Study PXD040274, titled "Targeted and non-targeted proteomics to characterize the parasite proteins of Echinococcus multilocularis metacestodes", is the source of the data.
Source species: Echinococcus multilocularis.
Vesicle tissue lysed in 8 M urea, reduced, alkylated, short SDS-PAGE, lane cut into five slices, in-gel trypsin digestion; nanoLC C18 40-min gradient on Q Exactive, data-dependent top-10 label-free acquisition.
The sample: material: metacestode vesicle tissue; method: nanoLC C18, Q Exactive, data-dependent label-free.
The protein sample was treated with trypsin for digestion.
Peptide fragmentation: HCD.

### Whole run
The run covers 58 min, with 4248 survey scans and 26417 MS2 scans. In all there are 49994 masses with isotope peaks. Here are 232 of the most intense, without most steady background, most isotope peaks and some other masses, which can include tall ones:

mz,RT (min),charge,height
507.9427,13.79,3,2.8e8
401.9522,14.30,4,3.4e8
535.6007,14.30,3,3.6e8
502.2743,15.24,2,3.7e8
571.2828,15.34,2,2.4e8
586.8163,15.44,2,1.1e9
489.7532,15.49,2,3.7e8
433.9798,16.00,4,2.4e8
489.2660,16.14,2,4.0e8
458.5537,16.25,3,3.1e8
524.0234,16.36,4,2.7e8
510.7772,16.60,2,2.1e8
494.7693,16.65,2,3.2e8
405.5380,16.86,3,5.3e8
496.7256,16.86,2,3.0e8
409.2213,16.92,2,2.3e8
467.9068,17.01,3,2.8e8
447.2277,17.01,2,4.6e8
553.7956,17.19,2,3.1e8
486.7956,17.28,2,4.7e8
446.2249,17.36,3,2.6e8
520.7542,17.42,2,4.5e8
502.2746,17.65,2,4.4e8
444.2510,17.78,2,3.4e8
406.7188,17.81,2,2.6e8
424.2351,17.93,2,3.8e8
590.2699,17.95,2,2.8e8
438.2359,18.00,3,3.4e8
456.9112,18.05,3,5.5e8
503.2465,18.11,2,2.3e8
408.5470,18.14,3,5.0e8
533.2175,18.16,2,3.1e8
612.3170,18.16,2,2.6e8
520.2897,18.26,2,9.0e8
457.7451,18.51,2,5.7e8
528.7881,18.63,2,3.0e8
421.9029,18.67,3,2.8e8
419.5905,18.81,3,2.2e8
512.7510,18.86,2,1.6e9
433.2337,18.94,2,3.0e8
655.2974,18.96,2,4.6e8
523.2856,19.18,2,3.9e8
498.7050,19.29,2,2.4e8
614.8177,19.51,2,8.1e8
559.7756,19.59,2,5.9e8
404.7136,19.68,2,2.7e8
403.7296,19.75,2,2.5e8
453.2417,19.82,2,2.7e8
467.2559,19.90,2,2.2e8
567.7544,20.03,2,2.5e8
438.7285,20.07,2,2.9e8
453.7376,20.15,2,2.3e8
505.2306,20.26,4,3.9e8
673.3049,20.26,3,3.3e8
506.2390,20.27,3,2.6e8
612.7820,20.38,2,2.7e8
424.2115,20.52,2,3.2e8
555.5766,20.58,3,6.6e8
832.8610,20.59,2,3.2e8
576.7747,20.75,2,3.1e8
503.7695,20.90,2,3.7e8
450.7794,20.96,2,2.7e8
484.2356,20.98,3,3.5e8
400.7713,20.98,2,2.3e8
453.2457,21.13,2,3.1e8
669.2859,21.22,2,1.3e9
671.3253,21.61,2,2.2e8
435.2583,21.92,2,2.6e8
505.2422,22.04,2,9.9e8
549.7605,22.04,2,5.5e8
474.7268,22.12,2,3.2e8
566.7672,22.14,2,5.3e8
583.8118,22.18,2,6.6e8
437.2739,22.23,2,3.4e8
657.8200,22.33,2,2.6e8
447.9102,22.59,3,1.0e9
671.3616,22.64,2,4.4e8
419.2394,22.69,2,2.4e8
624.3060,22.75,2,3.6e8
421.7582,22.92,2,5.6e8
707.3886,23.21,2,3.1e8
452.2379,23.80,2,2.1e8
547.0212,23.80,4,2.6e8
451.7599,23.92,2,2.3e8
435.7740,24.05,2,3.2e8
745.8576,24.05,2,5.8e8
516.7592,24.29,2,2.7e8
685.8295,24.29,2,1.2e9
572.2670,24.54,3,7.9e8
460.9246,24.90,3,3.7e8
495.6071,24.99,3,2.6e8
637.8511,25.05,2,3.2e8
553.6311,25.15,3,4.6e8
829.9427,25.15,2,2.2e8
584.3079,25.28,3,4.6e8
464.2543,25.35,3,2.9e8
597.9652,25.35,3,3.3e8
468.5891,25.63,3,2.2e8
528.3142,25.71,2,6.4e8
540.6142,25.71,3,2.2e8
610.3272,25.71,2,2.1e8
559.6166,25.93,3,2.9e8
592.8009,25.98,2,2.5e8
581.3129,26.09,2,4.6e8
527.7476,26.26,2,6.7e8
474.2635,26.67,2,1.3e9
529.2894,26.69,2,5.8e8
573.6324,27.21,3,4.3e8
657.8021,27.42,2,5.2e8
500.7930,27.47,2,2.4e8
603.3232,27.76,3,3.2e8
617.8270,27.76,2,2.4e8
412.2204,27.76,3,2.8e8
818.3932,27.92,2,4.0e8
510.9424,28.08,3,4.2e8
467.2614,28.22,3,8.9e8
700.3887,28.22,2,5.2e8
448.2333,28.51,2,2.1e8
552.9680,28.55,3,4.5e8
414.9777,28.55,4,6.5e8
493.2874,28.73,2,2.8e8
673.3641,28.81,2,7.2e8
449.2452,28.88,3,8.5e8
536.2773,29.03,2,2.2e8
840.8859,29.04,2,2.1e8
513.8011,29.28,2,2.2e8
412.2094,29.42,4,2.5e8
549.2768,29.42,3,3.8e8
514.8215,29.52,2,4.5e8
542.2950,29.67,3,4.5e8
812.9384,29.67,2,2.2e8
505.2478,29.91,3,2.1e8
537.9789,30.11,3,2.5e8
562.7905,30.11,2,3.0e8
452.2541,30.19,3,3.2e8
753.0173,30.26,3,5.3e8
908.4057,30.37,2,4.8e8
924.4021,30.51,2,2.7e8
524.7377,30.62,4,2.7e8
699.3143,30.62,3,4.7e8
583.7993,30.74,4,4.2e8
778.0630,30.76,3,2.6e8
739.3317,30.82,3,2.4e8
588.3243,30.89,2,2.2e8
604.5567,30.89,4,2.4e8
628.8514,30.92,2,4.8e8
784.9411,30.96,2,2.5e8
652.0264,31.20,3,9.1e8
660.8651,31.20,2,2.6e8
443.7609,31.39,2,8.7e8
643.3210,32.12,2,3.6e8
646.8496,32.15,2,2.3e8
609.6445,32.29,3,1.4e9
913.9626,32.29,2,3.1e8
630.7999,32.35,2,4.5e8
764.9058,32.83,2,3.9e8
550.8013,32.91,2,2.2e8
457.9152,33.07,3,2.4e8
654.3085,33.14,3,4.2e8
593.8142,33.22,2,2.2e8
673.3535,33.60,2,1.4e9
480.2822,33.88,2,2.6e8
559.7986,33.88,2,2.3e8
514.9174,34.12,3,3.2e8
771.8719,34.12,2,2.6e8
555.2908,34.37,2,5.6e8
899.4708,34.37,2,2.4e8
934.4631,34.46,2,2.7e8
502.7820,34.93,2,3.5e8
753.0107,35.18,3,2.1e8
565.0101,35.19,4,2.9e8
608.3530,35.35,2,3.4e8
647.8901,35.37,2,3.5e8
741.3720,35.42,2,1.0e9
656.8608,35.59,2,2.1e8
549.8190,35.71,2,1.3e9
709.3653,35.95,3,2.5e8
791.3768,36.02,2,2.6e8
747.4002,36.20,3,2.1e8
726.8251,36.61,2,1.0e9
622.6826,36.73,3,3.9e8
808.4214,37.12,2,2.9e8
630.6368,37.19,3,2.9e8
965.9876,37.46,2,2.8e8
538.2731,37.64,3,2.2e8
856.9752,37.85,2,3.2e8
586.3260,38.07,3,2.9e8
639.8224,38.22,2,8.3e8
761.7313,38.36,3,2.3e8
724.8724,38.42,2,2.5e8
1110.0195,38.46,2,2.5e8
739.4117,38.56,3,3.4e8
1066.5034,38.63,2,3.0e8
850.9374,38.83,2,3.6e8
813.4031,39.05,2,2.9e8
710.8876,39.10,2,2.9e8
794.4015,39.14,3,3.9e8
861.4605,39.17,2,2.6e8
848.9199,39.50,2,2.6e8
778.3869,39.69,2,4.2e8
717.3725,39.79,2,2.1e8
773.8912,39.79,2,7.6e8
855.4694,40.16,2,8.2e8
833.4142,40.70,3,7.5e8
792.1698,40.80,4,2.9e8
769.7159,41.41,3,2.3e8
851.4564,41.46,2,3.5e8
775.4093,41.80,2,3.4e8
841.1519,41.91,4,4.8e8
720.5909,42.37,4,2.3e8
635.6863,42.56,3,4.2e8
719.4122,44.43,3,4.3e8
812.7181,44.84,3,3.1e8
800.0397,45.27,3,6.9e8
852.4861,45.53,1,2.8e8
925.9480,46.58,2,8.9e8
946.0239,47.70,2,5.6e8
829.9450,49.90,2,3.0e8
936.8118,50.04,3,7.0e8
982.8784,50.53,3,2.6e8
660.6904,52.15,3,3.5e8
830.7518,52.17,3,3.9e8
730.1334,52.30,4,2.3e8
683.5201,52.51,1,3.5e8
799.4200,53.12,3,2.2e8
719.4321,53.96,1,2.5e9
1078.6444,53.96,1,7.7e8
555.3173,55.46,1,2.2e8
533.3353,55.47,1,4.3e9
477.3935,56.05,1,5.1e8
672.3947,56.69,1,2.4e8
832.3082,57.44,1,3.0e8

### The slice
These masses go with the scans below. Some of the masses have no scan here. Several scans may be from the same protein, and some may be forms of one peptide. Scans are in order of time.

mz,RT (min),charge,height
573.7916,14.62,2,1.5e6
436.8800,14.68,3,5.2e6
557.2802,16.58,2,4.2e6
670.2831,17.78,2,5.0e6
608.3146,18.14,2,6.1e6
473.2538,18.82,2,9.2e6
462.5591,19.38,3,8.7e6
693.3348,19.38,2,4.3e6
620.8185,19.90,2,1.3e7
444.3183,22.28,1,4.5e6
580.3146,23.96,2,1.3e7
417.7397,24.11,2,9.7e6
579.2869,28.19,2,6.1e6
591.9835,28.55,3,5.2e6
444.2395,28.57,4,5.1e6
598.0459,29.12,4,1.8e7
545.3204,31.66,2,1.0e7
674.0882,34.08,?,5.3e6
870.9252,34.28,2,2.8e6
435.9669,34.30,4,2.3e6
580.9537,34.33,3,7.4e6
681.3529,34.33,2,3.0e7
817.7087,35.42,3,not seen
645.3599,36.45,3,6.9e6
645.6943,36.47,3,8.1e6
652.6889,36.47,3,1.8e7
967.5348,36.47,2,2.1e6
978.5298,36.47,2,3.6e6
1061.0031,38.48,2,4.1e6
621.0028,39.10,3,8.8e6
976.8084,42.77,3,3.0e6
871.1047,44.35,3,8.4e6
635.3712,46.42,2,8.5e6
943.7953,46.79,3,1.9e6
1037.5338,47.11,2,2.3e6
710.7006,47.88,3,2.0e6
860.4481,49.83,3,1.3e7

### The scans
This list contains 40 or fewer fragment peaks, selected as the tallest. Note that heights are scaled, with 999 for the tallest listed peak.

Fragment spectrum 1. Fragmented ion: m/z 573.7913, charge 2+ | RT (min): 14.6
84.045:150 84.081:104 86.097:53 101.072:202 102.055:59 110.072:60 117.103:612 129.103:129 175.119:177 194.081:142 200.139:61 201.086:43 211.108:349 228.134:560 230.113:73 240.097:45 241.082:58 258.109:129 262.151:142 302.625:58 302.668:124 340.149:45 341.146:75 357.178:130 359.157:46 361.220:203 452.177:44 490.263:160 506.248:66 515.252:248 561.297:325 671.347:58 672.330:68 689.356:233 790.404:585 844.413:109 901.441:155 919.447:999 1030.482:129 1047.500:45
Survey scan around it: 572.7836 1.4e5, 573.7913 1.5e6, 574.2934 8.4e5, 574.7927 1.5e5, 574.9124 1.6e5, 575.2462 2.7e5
Proposed sequence: VQETQAEVSR 99%
Protein: DNA replication licensing factor MCM6 (EmuJ_000956000, A0A068YEX6)
Peak assignments:
  84.045 Imm-E-H2O
  101.072 Imm-Q
  102.055 Imm-E
  175.119 y1
  200.139 a2
  201.086 int(AE)
  211.108 b2-NH3
  228.134 b2
  230.113 int(TQ)
  240.097 int(QE-H2O)
  258.109 int(QE)
  262.151 y2
  340.149 b3-NH3
  341.146 int(QET-H2O)
  357.178 b3
  359.157 int(QET)
  361.220 y3
  490.263 y4
  515.252 y9-H2O 2+
  561.297 y5
  671.347 y6-H2O
  672.330 y6-NH3
  689.356 y6
  790.404 y7
  901.441 y8-H2O
  919.447 y8
  1030.482 y9-NH3
  1047.500 y9

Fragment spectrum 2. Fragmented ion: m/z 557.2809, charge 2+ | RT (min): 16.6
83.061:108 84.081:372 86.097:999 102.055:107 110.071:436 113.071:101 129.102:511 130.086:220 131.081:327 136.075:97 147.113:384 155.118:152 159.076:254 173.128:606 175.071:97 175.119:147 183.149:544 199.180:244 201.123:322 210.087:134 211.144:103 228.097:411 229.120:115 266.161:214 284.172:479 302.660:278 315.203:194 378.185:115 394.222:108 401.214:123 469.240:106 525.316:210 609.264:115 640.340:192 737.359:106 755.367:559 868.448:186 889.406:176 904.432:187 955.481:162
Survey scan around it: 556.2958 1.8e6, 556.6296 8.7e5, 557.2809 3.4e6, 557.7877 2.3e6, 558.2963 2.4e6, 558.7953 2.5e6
Proposed sequence: ASSIDDLQHK 99%
Protein: Signal recognition particle subunit SRP72 (EmuJ_000209900, A0A087W0T2)
Peak assignments:
  84.081 Imm-K-NH3
  86.097 Imm-L/I
  110.071 Imm-H
  129.102 y1-H2O
  130.086 y1-NH3
  131.081 a2
  147.113 y1
  159.076 b2
  173.128 int(SI-CO)
  175.071 int(SS)
  201.123 int(SI)
  228.097 b3-H2O
  229.120 int(ID)
  266.161 y2-H2O
  284.172 y2
  378.185 y6 2+
  394.222 y3-H2O
  469.240 y8-H2O 2+
  525.316 y4
  640.340 y5
  737.359 y6-H2O
  755.367 y6
  868.448 y7
  955.481 y8

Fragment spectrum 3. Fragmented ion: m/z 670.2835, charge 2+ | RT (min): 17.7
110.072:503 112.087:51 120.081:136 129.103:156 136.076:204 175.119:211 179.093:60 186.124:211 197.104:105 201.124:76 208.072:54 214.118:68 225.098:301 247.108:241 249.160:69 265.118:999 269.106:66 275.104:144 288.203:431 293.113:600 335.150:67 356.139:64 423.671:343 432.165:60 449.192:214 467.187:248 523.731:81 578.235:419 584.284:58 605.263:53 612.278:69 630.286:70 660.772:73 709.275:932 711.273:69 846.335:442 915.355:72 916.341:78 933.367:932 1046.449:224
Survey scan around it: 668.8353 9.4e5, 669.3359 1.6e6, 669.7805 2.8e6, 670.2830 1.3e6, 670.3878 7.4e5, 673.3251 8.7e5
Proposed sequence: EYISHMENC(cam)R with an M+1 precursor 99%
Protein: Methionine--tRNA ligase, cytoplasmic (EmuJ_000972000, A0A068YB62)
Peak assignments:
  110.072 Imm-H
  112.087 Imm-R-NH3
  136.076 Imm-Y
  175.119 y1
  197.104 int(SH-CO)
  201.124 int(IS)
  225.098 int(SH)
  265.118 a2
  269.106 int(HM)
  275.104 b2-H2O
  293.113 b2
  335.150 y2
  356.139 int(SHM)
  423.671 y6 2+
  432.165 y3-NH3
  449.192 y3
  467.187 y7 2+
  523.731 y8 2+
  578.235 y4
  605.263 y9 2+
  612.278 b5-H2O
  630.286 b5
  660.772 p-H2O 2+
  709.275 y5
  846.335 y6
  915.355 y7-H2O
  916.341 y7-NH3
  933.367 y7
  1046.449 y8

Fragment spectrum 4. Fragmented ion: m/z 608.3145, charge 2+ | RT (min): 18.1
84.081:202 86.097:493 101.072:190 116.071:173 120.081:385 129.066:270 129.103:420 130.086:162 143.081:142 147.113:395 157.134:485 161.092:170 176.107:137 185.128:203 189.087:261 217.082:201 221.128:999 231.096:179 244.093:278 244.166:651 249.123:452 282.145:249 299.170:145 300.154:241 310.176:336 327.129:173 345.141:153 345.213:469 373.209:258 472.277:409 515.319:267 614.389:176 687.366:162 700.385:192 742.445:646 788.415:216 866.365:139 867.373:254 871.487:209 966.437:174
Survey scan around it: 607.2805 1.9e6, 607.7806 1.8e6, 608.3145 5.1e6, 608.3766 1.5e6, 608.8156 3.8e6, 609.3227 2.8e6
Proposed sequence: AGDTEGAVAVTPK 99%
Protein: Signal recognition particle subunit SRP72 (EmuJ_000209900, A0A087W0T2)
Peak assignments:
  84.081 Imm-K-NH3
  101.072 a2
  129.066 b2
  129.103 y1-H2O
  130.086 y1-NH3
  147.113 y1
  244.093 b3
  244.166 y2
  299.170 int(GAVA)
  327.129 b4-H2O
  345.141 b4
  345.213 y3
  515.319 y5
  614.389 y6
  742.445 y8
  871.487 y9

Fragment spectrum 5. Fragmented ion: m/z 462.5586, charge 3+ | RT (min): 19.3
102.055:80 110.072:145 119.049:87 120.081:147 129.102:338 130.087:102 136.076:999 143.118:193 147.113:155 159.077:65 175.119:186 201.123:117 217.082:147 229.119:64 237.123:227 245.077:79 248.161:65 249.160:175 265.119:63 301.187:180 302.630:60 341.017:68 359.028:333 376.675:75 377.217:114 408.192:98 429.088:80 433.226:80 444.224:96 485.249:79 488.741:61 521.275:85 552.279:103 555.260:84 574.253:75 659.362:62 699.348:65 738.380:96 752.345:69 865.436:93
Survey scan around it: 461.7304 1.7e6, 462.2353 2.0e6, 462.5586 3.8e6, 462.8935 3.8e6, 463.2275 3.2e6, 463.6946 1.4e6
Proposed sequence: YLDESEKLC(cam)TK 99%
Protein: Signal recognition particle subunit SRP72 (EmuJ_000209900, A0A087W0T2)
Peak assignments:
  102.055 Imm-E
  129.102 y1-H2O
  130.087 y1-NH3
  136.076 Imm-Y
  147.113 y1
  248.161 y2
  249.160 a2
  408.192 y3
  433.226 y7 2+
  488.741 y8-H2O 2+
  521.275 y4
  555.260 y9 2+
  865.436 y7

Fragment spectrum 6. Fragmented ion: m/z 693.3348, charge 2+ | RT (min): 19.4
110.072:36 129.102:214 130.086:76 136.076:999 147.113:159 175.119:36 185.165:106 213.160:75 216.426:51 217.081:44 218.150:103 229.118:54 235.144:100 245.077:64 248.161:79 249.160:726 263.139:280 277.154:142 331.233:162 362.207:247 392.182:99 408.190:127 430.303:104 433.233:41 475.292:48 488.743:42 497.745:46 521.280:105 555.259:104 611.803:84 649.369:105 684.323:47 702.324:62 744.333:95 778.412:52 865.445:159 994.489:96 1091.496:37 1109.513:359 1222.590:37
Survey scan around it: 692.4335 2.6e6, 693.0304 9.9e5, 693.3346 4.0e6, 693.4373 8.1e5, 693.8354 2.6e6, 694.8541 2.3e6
Same neutral mass as scan 5, at another charge and at about the same time. The peaks in common include that scan's y1, y2, y3, y4, y7 and y9 2+.
Proposed sequence: YLDESEKLC(cam)TK 99%
Protein: Signal recognition particle subunit SRP72 (EmuJ_000209900, A0A087W0T2)
Peak assignments:
  129.102 y1-H2O
  130.086 y1-NH3
  136.076 Imm-Y
  147.113 y1
  217.081 int(ES)
  229.118 int(LD)
  245.077 int(DE)
  248.161 y2
  249.160 a2
  277.154 b2
  392.182 b3
  408.190 y3
  488.743 y8-H2O 2+
  497.745 y8 2+
  521.280 y4
  555.259 y9 2+
  611.803 y10 2+
  649.369 y5
  684.323 p-H2O 2+
  778.412 y6
  865.445 y7
  994.489 y8
  1091.496 y9-H2O
  1109.513 y9
  1222.590 y10

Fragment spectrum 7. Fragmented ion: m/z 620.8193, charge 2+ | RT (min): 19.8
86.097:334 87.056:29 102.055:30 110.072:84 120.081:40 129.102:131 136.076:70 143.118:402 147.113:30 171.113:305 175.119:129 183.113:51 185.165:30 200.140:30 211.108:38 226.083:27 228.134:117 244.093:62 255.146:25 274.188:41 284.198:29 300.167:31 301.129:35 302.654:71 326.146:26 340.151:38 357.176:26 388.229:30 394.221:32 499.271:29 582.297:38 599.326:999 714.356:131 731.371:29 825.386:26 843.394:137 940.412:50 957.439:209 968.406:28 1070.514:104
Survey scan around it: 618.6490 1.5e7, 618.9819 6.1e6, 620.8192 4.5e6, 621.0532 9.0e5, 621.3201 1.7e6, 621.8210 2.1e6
Proposed sequence: AVLNEDPNNVR 99%
Protein: Signal recognition particle subunit SRP72 (EmuJ_000209900, A0A087W0T2)
Peak assignments:
  86.097 Imm-L/I
  87.056 Imm-N
  102.055 Imm-E
  143.118 a2
  171.113 b2
  175.119 y1
  200.140 int(LN-CO)
  226.083 int(NE-H2O)
  228.134 int(LN)
  244.093 int(NE)
  274.188 y2
  284.198 b3
  300.167 y5 2+
  326.146 int(PNN)
  357.176 int(LNE)
  388.229 y3
  582.297 y5-NH3
  599.326 y5
  714.356 y6
  825.386 y7-H2O
  843.394 y7
  940.412 y8-NH3
  957.439 y8
  1070.514 y9

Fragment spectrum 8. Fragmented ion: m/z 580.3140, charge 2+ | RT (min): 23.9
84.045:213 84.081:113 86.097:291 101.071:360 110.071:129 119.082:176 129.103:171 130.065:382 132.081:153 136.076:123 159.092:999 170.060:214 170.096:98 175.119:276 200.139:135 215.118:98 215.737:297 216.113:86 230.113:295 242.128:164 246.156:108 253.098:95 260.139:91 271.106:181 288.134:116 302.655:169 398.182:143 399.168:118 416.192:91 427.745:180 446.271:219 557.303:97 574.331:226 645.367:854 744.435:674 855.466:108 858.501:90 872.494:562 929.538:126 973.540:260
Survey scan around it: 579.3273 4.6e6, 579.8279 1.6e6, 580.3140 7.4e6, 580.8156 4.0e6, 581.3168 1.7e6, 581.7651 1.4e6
Proposed sequence: WTQVAQSIAR 99%
Protein: Methionine--tRNA ligase, cytoplasmic (EmuJ_000972000, A0A068YB62)
Peak assignments:
  84.045 Imm-Q-NH3
  86.097 Imm-L/I
  101.071 Imm-Q
  159.092 Imm-W
  175.119 y1
  230.113 int(TQ)
  246.156 y2
  260.139 a2
  288.134 b2
  398.182 b3-H2O
  399.168 b3-NH3
  416.192 b3
  427.745 y8-H2O 2+
  446.271 y4
  557.303 y5-NH3
  574.331 y5
  645.367 y6
  744.435 y7
  855.466 y8-NH3
  872.494 y8
  973.540 y9

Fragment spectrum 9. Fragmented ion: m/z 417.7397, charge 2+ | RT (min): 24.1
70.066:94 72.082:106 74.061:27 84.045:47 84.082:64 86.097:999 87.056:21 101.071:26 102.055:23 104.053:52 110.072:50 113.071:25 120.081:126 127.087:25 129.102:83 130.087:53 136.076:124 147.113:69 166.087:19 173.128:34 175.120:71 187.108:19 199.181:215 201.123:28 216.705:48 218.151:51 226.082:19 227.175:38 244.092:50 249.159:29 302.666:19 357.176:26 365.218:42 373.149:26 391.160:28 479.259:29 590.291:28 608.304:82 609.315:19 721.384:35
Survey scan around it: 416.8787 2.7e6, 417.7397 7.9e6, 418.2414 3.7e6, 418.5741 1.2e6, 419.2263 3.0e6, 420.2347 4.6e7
Proposed sequence: LLENFAK 99%
Protein: Signal recognition particle subunit SRP72 (EmuJ_000209900, A0A087W0T2)
Peak assignments:
  84.045 Imm-E-H2O
  84.082 Imm-K-NH3
  86.097 Imm-L/I
  87.056 Imm-N
  102.055 Imm-E
  120.081 Imm-F
  129.102 y1-H2O
  130.087 y1-NH3
  147.113 y1
  199.181 a2
  201.123 y2-NH3
  218.151 y2
  226.082 int(EN-H2O)
  227.175 b2
  244.092 int(EN)
  357.176 int(LEN)
  365.218 y3
  373.149 int(ENF-H2O)
  391.160 int(ENF)
  479.259 y4
  590.291 y5-H2O
  608.304 y5
  721.384 y6

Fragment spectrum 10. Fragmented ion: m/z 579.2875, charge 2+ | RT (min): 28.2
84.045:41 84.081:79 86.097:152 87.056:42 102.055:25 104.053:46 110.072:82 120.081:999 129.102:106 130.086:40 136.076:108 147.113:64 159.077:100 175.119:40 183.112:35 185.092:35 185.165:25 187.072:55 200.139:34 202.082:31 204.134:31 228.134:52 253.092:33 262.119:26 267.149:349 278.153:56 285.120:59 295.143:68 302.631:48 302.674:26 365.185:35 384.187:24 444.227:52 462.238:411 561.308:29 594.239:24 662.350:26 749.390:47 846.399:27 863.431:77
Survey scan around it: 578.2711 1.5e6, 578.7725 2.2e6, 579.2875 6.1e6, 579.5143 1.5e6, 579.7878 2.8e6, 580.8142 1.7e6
Proposed sequence: FFNSTVPSMK 99%
Protein: Methionine--tRNA ligase, cytoplasmic (EmuJ_000972000, A0A068YB62)
Peak assignments:
  84.081 Imm-K-NH3
  87.056 Imm-N
  104.053 Imm-M
  120.081 Imm-F
  129.102 y1-H2O
  130.086 y1-NH3
  147.113 y1
  185.092 int(PS)
  202.082 int(NS)
  262.119 int(FN)
  267.149 a2
  278.153 y2
  295.143 b2
  365.185 y3
  444.227 y4-H2O
  462.238 y4
  561.308 y5
  662.350 y6
  749.390 y7
  846.399 y8-NH3
  863.431 y8

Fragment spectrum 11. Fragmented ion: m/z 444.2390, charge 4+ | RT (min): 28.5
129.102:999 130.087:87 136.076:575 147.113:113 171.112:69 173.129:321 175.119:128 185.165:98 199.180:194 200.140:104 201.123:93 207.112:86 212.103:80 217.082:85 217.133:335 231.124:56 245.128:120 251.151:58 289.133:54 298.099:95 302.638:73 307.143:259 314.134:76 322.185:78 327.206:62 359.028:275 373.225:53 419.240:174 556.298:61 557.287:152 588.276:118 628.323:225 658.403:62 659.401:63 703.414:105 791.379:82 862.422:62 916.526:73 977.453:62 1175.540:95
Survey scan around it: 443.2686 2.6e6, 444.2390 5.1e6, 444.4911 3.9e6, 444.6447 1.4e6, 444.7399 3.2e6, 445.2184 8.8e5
Proposed sequence: ILKPFPTDAYALHC(cam)K 99%
Protein: Signal recognition particle subunit SRP72 (EmuJ_000209900, A0A087W0T2)
Peak assignments:
  129.102 y1-H2O
  130.087 y1-NH3
  136.076 Imm-Y
  147.113 y1
  199.180 a2
  289.133 y2-H2O
  307.143 y2
  314.134 int(PTD)
  322.185 int(ALH)
  373.225 int(KPF)
  557.287 y4
  588.276 y10 2+
  628.323 y5
  791.379 y6
  862.422 y7
  977.453 y8
  1175.540 y10

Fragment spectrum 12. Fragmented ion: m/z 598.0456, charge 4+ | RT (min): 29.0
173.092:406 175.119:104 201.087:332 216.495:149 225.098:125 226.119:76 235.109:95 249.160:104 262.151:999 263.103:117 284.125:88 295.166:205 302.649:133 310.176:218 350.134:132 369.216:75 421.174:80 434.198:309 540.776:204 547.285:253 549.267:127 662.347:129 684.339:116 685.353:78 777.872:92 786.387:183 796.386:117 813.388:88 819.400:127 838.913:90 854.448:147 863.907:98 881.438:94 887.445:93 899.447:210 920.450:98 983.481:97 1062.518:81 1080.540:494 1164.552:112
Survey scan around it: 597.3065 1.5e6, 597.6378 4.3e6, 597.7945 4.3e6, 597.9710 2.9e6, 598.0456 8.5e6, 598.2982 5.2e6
Proposed sequence: no reliable match

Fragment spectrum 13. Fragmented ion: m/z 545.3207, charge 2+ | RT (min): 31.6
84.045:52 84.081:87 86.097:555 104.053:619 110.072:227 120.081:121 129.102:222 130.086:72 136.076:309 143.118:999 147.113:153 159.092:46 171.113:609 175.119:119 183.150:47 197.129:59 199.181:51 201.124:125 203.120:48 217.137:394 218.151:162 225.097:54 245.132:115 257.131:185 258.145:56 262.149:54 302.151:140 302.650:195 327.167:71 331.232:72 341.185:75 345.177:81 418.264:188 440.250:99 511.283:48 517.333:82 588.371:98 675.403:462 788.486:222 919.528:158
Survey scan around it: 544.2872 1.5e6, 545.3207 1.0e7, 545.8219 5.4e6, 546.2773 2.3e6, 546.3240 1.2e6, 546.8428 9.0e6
Proposed sequence: AVMLSAVSLAK 99%
Protein: Signal recognition particle subunit SRP72 (EmuJ_000209900, A0A087W0T2)
Peak assignments:
  84.081 Imm-K-NH3
  86.097 Imm-L/I
  104.053 Imm-M
  129.102 y1-H2O
  130.086 y1-NH3
  143.118 a2
  147.113 y1
  171.113 b2
  201.124 y2-NH3
  217.137 int(ML-CO)
  218.151 y2
  245.132 int(ML)
  258.145 int(SAV)
  302.151 b3
  331.232 y3
  345.177 int(SAVS)
  418.264 y4
  517.333 y5
  588.371 y6
  675.403 y7
  788.486 y8
  919.528 y9

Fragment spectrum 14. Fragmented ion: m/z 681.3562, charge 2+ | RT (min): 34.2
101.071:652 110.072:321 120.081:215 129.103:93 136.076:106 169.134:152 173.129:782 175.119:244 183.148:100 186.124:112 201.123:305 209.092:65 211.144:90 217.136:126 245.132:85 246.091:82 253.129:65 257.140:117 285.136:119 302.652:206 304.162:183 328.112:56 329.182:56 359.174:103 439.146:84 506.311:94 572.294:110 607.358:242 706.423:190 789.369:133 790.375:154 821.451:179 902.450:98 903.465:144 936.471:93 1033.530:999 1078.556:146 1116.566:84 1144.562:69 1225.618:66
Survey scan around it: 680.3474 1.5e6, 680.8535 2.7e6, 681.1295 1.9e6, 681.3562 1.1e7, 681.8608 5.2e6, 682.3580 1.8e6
Proposed sequence: SLQPDDVTFLAR 99%
Protein: Methionine--tRNA ligase, cytoplasmic (EmuJ_000972000, A0A068YB62)
Peak assignments:
  101.071 Imm-Q
  120.081 Imm-F
  173.129 a2
  175.119 y1
  201.123 b2
  328.112 int(PDD)
  329.182 b3
  506.311 y4
  572.294 y10-H2O 2+
  607.358 y5
  706.423 y6
  821.451 y7
  936.471 y8
  1033.530 y9
  1116.566 b10
  1144.562 y10-NH3

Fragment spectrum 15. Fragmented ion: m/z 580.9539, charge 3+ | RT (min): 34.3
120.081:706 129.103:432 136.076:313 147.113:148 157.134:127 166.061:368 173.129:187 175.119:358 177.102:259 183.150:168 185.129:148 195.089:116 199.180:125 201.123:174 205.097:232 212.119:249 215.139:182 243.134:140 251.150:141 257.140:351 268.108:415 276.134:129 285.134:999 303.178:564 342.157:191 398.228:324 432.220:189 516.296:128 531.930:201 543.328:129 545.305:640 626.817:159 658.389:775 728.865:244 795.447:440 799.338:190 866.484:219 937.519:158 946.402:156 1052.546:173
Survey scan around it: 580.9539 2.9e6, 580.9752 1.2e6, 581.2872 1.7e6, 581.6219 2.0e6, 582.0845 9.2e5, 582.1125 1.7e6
Proposed sequence: FHGFAEDAAHLLEQR 99%
Protein: Signal recognition particle subunit SRP72 (EmuJ_000209900, A0A087W0T2)
Peak assignments:
  120.081 Imm-F
  175.119 y1
  177.102 int(GF-CO)
  195.089 int(HG)
  205.097 int(GF)
  215.139 int(LE-CO)
  243.134 int(LE)
  251.150 int(HL)
  257.140 a2
  276.134 int(GFA)
  285.134 b2
  303.178 y2
  342.157 b3
  398.228 y6 2+
  432.220 y3
  531.930 y14 3+
  545.305 y4
  626.817 y11 2+
  658.389 y5
  728.865 y13 2+
  795.447 y6
  866.484 y7
  937.519 y8
  946.402 b9
  1052.546 y9

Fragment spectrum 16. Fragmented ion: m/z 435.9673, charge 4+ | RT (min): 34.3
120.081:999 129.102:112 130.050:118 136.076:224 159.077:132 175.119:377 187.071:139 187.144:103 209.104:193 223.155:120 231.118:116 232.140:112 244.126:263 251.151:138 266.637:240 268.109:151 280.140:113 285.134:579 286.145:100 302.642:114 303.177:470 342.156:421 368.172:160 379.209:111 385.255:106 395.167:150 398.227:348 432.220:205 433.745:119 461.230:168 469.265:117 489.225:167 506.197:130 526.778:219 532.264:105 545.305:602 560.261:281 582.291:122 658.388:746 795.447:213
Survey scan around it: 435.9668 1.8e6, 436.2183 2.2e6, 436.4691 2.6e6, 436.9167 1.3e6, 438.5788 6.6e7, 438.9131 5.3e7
Same neutral mass as scan 15, in a different charge state and at about the same time. Shared peaks include scan 15's b3, y1, y2, y3, y4, y5, y6 and y6 2+.
Proposed sequence: FHGFAEDAAHLLEQR 99%
Protein: Signal recognition particle subunit SRP72 (EmuJ_000209900, A0A087W0T2)
Peak assignments:
  120.081 Imm-F
  159.077 int(DA-CO)
  175.119 y1
  187.071 int(DA)
  209.104 int(AH)
  223.155 int(HL-CO)
  251.151 int(HL)
  280.140 int(AAH)
  285.134 b2
  303.177 y2
  342.156 b3
  395.167 int(DAAH)
  398.227 y6 2+
  432.220 y3
  433.745 y7 2+
  461.230 a4
  469.265 y8 2+
  489.225 b4
  526.778 y9 2+
  532.264 a5
  545.305 y4
  560.261 b5
  582.291 y10-H2O 2+
  658.388 y5
  795.447 y6

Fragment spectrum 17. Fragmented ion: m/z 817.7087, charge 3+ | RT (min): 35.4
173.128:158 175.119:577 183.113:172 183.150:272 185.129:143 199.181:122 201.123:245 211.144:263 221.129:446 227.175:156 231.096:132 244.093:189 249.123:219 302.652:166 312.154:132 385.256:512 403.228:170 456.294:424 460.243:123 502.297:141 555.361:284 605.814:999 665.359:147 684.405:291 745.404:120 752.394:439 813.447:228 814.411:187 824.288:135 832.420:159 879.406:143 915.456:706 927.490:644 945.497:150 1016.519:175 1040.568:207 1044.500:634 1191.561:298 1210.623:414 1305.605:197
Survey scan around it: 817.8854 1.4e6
Proposed sequence: TFEDDTDVTEEQINEEVAPIR with an M+1 precursor 60% or TFEDDTDVTEEQ(deam)INEEVAPIR 40%
A deamidated peptide is hard to tell from a heavier isotope of the unmodified one.
Protein: Signal recognition particle subunit SRP72 (EmuJ_000209900, A0A087W0T2)
Peak assignments, assuming the first:
  175.119 y1
  221.129 a2
  249.123 b2
  385.256 y3
  456.294 y4
  555.361 y5
  684.405 y6
  813.447 y7
  824.288 b7
  927.490 y8
  1040.568 y9

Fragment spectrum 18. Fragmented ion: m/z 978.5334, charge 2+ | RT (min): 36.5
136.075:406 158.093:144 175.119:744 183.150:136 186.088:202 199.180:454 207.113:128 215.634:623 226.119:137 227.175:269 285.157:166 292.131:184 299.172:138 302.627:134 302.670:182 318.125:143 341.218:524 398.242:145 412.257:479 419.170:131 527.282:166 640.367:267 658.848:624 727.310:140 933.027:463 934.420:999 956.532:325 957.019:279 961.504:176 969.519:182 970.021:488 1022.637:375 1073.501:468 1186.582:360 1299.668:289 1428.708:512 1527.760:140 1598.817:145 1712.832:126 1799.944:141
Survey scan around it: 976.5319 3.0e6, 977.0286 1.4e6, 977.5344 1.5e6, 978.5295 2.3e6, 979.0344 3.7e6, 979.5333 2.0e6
Proposed sequence: LINAVELIRPQC(cam)ITC(cam)R 90%
Protein: Methionine--tRNA ligase, cytoplasmic (EmuJ_000972000, A0A068YB62)
Peak assignments:
  158.093 y1-NH3
  175.119 y1
  186.088 int(NA)
  199.180 a2
  226.119 int(PQ)
  227.175 b2
  285.157 int(NAV)
  299.172 int(INA)
  318.125 y2-NH3
  341.218 b3
  398.242 int(INAV)
  412.257 b4
  419.170 y3-NH3
  640.367 b6
  658.848 y10 2+
  934.420 y7
  969.519 p-H2O 2+
  970.021 p-NH3 2+
  1022.637 b9
  1073.501 y8-NH3
  1186.582 y9-NH3
  1299.668 y10-NH3
  1428.708 y11-NH3
  1527.760 y12-NH3
  1598.817 y13-NH3

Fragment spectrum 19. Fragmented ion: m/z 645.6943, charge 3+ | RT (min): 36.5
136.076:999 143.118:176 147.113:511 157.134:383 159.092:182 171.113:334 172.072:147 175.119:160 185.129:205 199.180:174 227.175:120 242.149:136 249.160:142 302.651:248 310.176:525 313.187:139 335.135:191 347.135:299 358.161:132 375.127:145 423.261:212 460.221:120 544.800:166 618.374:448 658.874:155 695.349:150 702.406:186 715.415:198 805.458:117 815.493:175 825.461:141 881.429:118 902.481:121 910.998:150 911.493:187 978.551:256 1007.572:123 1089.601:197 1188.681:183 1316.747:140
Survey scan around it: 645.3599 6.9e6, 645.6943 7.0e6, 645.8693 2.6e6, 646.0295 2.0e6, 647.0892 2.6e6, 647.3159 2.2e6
Proposed sequence: LGNGYLQVQRPWVLYK with an M+1 precursor 98%
Protein: Methionine--tRNA ligase, cytoplasmic (EmuJ_000972000, A0A068YB62)
Peak assignments:
  136.076 Imm-Y
  143.118 a2
  147.113 y1
  159.092 Imm-W
  171.113 b2
  172.072 int(GN)
  242.149 int(LQ)
  310.176 y2
  335.135 int(NGY)
  423.261 y3
  658.874 y10 2+
  715.415 y11 2+
  805.458 y6
  825.461 y13 2+
  902.481 y15-NH3 2+
  910.998 y15 2+
  911.493 y15 2+ isotope
  1188.681 y9
  1316.747 y10

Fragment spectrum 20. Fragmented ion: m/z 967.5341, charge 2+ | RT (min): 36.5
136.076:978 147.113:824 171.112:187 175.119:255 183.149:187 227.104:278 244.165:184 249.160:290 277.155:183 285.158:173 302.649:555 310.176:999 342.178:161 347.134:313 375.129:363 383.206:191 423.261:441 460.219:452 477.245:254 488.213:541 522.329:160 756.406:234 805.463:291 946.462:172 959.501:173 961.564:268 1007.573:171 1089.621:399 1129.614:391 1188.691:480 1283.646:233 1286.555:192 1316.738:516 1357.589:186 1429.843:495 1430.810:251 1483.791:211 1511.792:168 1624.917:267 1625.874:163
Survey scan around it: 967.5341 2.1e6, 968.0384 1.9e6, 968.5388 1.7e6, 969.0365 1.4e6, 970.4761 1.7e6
Proposed sequence: LGNGYLQVQRPWVLYK 99%
Protein: Methionine--tRNA ligase, cytoplasmic (EmuJ_000972000, A0A068YB62)
Peak assignments:
  136.076 Imm-Y
  147.113 y1
  171.112 b2
  249.160 int(YL-CO)
  277.155 int(YL)
  285.158 b3
  310.176 y2
  342.178 b4
  383.206 int(PWV)
  423.261 y3
  488.213 b5-NH3
  522.329 y4
  756.406 b13 2+
  805.463 y6
  961.564 y7
  1089.621 y8
  1129.614 b10
  1188.691 y9
  1316.738 y10
  1429.843 y11

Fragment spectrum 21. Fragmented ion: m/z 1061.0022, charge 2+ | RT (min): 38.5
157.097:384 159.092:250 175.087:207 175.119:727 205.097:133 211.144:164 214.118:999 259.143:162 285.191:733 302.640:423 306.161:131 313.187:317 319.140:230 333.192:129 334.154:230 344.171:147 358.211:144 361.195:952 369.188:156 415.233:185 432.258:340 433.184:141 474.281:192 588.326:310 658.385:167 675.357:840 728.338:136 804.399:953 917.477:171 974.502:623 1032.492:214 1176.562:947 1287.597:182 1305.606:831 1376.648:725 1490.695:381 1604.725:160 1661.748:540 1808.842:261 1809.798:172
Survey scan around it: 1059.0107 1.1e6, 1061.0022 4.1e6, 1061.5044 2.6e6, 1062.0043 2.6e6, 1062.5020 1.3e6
Proposed sequence: GVGVFGNNAEDSGIESNIWR 99%
Protein: Methionine--tRNA ligase, cytoplasmic (EmuJ_000972000, A0A068YB62)
Peak assignments:
  157.097 b2
  159.092 Imm-W
  175.119 y1
  205.097 int(FG)
  214.118 b3
  285.191 a4
  313.187 b4
  319.140 int(FGN)
  344.171 y2-NH3
  361.195 y2
  433.184 int(FGNN)
  474.281 y3
  588.326 y4
  675.357 y5
  728.338 b8-NH3
  804.399 y6
  917.477 y7
  974.502 y8
  1032.492 y19 2+
  1176.562 y10
  1287.597 y11-H2O
  1305.606 y11
  1376.648 y12
  1490.695 y13
  1604.725 y14
  1661.748 y15

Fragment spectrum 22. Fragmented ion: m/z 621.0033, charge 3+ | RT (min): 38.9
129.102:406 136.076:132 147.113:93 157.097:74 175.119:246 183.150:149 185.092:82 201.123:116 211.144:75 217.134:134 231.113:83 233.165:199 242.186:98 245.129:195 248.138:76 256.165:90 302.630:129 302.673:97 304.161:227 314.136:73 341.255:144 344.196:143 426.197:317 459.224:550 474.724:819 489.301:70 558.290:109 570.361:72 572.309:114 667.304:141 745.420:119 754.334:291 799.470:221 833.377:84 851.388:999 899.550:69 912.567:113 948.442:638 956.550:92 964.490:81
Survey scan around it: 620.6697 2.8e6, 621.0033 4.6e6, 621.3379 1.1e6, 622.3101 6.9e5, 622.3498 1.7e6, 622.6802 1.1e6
Proposed sequence: not identified
Several fragments fit a peptide of similar m/z: LKVPFVDIPPSSFEER/3 at m/z 620.67, with y1 175.119, b2 242.186, y2 304.161, b3 341.255, y5 667.304, y6 754.334, b7 799.470, y7 851.388, y8 948.442

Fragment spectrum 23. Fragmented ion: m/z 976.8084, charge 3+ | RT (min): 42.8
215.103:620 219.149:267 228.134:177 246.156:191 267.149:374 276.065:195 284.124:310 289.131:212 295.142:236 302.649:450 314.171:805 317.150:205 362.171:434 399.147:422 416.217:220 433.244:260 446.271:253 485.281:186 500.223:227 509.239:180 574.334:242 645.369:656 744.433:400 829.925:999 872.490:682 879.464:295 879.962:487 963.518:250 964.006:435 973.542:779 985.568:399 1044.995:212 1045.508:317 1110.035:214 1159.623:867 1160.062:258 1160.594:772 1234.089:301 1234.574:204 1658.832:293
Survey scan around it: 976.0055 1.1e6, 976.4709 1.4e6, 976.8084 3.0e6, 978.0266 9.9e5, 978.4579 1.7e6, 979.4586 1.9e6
Proposed sequence: VDVFFTESVEDPNC(cam)KWTQVAQSIAR with an M+2 precursor 99%
Protein: Methionine--tRNA ligase, cytoplasmic (EmuJ_000972000, A0A068YB62)
Peak assignments:
  215.103 b2
  228.134 int(QV)
  246.156 y2
  267.149 int(FF-CO)
  289.131 int(C(cam)K)
  295.142 int(FF)
  314.171 b3
  362.171 int(DVF)
  446.271 y4
  509.239 int(DVFF)
  574.334 y5
  645.369 y6
  744.433 y7
  829.925 y14 2+
  872.490 y8
  973.542 y9
  1044.995 y18 2+
  1159.623 y10
  1160.062 y20 2+
  1658.832 y14

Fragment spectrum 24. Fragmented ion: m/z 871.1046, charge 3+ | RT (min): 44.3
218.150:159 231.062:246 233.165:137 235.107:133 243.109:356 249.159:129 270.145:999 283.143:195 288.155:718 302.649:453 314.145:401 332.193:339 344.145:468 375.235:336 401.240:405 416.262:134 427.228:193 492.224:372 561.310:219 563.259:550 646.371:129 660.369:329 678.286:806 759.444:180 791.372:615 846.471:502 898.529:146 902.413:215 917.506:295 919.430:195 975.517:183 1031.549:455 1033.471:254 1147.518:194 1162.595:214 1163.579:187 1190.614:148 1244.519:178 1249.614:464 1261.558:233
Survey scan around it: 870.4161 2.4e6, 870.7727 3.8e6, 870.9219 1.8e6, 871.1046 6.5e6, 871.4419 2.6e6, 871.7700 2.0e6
Proposed sequence: SSILVNQALFYLNNNQLDAC(cam)NAK with an M+1 precursor 95%
Protein: Signal recognition particle subunit SRP72 (EmuJ_000209900, A0A087W0T2)
Peak assignments:
  218.150 y2
  243.109 int(NQ)
  270.145 b3-H2O
  288.155 b3
  314.145 int(NQA)
  332.193 y3
  401.240 b4
  427.228 int(NQAL)
  492.224 y4
  563.259 y5
  678.286 y6
  791.372 y7
  919.430 y8
  1033.471 y9
  1147.518 y10
  1261.558 y11

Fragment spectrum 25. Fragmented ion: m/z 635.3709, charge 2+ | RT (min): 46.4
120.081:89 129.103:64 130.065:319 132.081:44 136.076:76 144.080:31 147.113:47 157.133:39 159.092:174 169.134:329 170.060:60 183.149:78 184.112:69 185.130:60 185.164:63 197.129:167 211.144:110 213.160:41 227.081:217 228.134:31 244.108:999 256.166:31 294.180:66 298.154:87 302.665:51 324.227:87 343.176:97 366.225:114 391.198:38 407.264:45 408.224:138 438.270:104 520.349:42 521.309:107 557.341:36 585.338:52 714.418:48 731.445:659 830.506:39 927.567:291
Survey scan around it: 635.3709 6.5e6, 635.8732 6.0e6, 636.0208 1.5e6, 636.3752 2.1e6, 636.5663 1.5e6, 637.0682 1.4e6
Proposed sequence: WGVPVPLLNFK 99%
Protein: Methionine--tRNA ligase, cytoplasmic (EmuJ_000972000, A0A068YB62)
Peak assignments:
  120.081 Imm-F
  129.103 y1-H2O
  147.113 y1
  159.092 Imm-W
  169.134 int(VP-CO)
  183.149 int(PL-CO)
  197.129 int(VP)
  211.144 int(PL)
  228.134 int(LN)
  244.108 b2
  294.180 y2
  324.227 int(PLL)
  343.176 b3
  366.225 y6 2+
  391.198 y3-NH3
  407.264 int(PVPL)
  408.224 y3
  438.270 int(PLLN)
  520.349 int(PVPLL)
  521.309 y4
  585.338 int(PLLNF)
  714.418 y6-NH3
  731.445 y6
  830.506 y7
  927.567 y8

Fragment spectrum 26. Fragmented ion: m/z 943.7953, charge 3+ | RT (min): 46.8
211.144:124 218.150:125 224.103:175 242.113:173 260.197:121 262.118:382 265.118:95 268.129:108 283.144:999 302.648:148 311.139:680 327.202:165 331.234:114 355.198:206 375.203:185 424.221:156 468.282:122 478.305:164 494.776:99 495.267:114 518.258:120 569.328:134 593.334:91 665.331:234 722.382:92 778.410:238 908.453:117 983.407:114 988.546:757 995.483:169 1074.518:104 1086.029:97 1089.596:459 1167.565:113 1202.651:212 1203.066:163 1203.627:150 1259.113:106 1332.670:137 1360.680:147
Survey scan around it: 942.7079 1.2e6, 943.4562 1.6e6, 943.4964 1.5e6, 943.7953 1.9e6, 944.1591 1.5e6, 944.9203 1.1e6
Proposed sequence: FYLAYIRPETQDSTFSWEDFALK with an M+2 precursor 80% or FYLAYIRPETQ(deam)DSTFSWEDFALK with an M+1 precursor 10%
A deamidated peptide is hard to tell from a heavier isotope of the unmodified one.
Protein: Methionine--tRNA ligase, cytoplasmic (EmuJ_000972000, A0A068YB62)
Peak assignments, assuming the first:
  260.197 y2
  283.144 a2
  311.139 b2
  331.234 y3
  424.221 b3
  478.305 y4
  495.267 b4
  593.334 y5
  722.382 y6
  908.453 y7
  995.483 y8
  1259.113 y21 2+

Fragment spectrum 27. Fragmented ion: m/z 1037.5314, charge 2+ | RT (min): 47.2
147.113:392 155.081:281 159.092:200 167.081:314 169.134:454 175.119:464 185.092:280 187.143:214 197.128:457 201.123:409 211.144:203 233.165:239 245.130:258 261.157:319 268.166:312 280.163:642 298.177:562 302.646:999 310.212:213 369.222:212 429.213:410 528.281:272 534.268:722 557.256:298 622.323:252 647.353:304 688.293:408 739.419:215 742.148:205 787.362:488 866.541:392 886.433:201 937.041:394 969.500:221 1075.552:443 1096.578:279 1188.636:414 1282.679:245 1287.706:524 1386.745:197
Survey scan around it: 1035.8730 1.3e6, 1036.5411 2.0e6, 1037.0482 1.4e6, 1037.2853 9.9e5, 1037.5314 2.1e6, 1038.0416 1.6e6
Proposed sequence: SGDPSLMVVISNNLIC(cam)INK 90%
Protein: Signal recognition particle subunit SRP72 (EmuJ_000209900, A0A087W0T2)
Peak assignments:
  147.113 y1
  261.157 y2
  280.163 int(PSL-H2O)
  298.177 int(PSL)
  429.213 int(PSLM)
  528.281 int(PSLMV)
  534.268 y4
  557.256 b6
  647.353 y5
  688.293 b7
  787.362 b8
  886.433 b9
  1075.552 y9
  1188.636 y10
  1287.706 y11

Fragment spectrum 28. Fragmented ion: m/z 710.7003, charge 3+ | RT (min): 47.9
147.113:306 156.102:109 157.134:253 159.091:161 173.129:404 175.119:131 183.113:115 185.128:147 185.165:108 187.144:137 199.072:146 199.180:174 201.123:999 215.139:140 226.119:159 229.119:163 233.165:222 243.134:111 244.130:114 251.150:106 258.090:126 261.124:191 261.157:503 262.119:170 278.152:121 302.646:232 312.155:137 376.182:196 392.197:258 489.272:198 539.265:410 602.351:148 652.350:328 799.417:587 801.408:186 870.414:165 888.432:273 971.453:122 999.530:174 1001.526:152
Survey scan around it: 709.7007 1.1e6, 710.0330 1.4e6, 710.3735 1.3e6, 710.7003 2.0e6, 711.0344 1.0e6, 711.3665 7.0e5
Proposed sequence: LSEKEVDSLESIFLFNMK with an M+1 precursor 99%
Protein: Signal recognition particle subunit SRP72 (EmuJ_000209900, A0A087W0T2)
Peak assignments:
  147.113 y1
  173.129 a2
  183.113 b2-H2O
  201.123 b2
  215.139 int(LE-CO)
  229.119 int(EV)
  243.134 int(LE)
  261.124 y2-NH3
  262.119 int(FN)
  278.152 y2
  312.155 b3-H2O
  392.197 y3
  539.265 y4
  652.350 y5
  799.417 y6
  870.414 b8-H2O
  888.432 b8
  999.530 y8

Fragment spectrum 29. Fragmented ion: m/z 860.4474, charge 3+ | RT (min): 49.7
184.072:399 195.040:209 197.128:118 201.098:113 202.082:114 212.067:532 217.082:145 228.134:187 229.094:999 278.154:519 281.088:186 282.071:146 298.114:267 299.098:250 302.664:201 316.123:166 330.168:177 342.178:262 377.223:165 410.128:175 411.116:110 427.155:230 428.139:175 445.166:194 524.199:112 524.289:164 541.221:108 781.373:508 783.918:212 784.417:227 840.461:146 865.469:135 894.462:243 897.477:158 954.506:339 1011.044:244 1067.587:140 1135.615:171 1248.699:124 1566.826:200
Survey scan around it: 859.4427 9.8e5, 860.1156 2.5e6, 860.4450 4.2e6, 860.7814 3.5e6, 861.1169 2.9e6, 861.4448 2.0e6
Proposed sequence: NNSELLNNLGNFINRPLMFVMK with an M+1 precursor 99%
Protein: Methionine--tRNA ligase, cytoplasmic (EmuJ_000972000, A0A068YB62)
Peak assignments:
  184.072 int(NS-H2O)
  201.098 a2
  202.082 int(NS)
  212.067 b2-NH3
  217.082 int(SE)
  228.134 int(LN)
  229.094 b2
  278.154 y2
  298.114 b3-H2O
  299.098 b3-NH3
  316.123 b3
  330.168 int(SEL)
  342.178 int(LNN)
  377.223 y3
  427.155 b4-H2O
  428.139 b4-NH3
  445.166 b4
  524.289 y4
  541.221 b5-NH3
  783.918 y13 2+
  784.417 y13 2+ isotope
  840.461 y14 2+
  865.469 y7
  897.477 y15 2+
  954.506 y16 2+
  1011.044 y17 2+
  1067.587 y18 2+
  1135.615 y9
  1248.699 y10
  1566.826 y13

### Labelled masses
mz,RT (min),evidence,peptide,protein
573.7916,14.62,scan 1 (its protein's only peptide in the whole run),VQETQAEVSR,DNA replication licensing factor MCM6 (A0A068YEX6) (rests on one peptide)
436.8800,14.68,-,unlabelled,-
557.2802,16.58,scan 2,ASSIDDLQHK,Signal recognition particle subunit SRP72 (A0A087W0T2)
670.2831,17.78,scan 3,EYISHMENC(cam)R with an M+1 precursor,"Methionine--tRNA ligase, cytoplasmic (A0A068YB62)"
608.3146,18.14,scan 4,AGDTEGAVAVTPK,Signal recognition particle subunit SRP72 (A0A087W0T2)
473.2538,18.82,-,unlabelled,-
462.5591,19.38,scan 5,YLDESEKLC(cam)TK,Signal recognition particle subunit SRP72 (A0A087W0T2)
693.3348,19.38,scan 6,YLDESEKLC(cam)TK,Signal recognition particle subunit SRP72 (A0A087W0T2)
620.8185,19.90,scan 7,AVLNEDPNNVR,Signal recognition particle subunit SRP72 (A0A087W0T2)
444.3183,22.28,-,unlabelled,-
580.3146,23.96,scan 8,WTQVAQSIAR,"Methionine--tRNA ligase, cytoplasmic (A0A068YB62)"
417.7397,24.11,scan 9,LLENFAK,Signal recognition particle subunit SRP72 (A0A087W0T2)
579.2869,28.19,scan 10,FFNSTVPSMK,"Methionine--tRNA ligase, cytoplasmic (A0A068YB62)"
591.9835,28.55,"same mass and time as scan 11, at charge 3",ILKPFPTDAYALHC(cam)K,Signal recognition particle subunit SRP72 (A0A087W0T2)
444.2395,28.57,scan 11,ILKPFPTDAYALHC(cam)K,Signal recognition particle subunit SRP72 (A0A087W0T2)
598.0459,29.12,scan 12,unlabelled,-
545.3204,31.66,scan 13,AVMLSAVSLAK,Signal recognition particle subunit SRP72 (A0A087W0T2)
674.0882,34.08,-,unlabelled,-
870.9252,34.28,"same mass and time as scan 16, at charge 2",FHGFAEDAAHLLEQR,Signal recognition particle subunit SRP72 (A0A087W0T2)
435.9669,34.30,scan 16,FHGFAEDAAHLLEQR,Signal recognition particle subunit SRP72 (A0A087W0T2)
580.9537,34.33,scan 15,FHGFAEDAAHLLEQR,Signal recognition particle subunit SRP72 (A0A087W0T2)
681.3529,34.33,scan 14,SLQPDDVTFLAR,"Methionine--tRNA ligase, cytoplasmic (A0A068YB62)"
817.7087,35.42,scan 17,TFEDDTDVTEEQINEEVAPIR with an M+1 precursor (uncertain),Signal recognition particle subunit SRP72 (A0A087W0T2)
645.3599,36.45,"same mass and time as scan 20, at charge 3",LGNGYLQVQRPWVLYK,"Methionine--tRNA ligase, cytoplasmic (A0A068YB62)"
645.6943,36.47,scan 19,LGNGYLQVQRPWVLYK with an M+1 precursor,"Methionine--tRNA ligase, cytoplasmic (A0A068YB62)"
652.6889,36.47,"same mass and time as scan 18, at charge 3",LINAVELIRPQC(cam)ITC(cam)R,"Methionine--tRNA ligase, cytoplasmic (A0A068YB62)"
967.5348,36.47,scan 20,LGNGYLQVQRPWVLYK,"Methionine--tRNA ligase, cytoplasmic (A0A068YB62)"
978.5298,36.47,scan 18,LINAVELIRPQC(cam)ITC(cam)R,"Methionine--tRNA ligase, cytoplasmic (A0A068YB62)"
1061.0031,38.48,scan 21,GVGVFGNNAEDSGIESNIWR,"Methionine--tRNA ligase, cytoplasmic (A0A068YB62)"
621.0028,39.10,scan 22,unlabelled,-
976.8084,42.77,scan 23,VDVFFTESVEDPNC(cam)KWTQVAQSIAR with an M+2 precursor,"Methionine--tRNA ligase, cytoplasmic (A0A068YB62)"
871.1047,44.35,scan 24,SSILVNQALFYLNNNQLDAC(cam)NAK with an M+1 precursor,Signal recognition particle subunit SRP72 (A0A087W0T2)
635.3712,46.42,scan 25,WGVPVPLLNFK,"Methionine--tRNA ligase, cytoplasmic (A0A068YB62)"
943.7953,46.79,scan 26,FYLAYIRPETQDSTFSWEDFALK with an M+2 precursor (uncertain),"Methionine--tRNA ligase, cytoplasmic (A0A068YB62)"
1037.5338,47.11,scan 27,SGDPSLMVVISNNLIC(cam)INK,Signal recognition particle subunit SRP72 (A0A087W0T2)
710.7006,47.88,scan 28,LSEKEVDSLESIFLFNMK with an M+1 precursor,Signal recognition particle subunit SRP72 (A0A087W0T2)
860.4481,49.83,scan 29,NNSELLNNLGNFINRPLMFVMK with an M+1 precursor,"Methionine--tRNA ligase, cytoplasmic (A0A068YB62)"

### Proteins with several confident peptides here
- Scans 2, 4, 5, 6, 7, 9, 11, 13, 15, 16, 17, 24, 27 and 28: 12 peptides of Signal recognition particle subunit SRP72 (EmuJ_000209900, A0A087W0T2). These scans cover residues 33-47, 99-130, 158-176, 189-198, 205-227, 230-251, 261-267, 400-414, 465-482 and 502-514 of its 627 residues.
- Scans 3, 8, 10, 14, 18, 19, 20, 21, 23, 25, 26 and 29: 11 peptides of Methionine--tRNA ligase, cytoplasmic (EmuJ_000972000, A0A068YB62). These scans cover residues 412-427, 449-473, 491-501, 592-678, 685-694 and 708-723 of its 819 residues.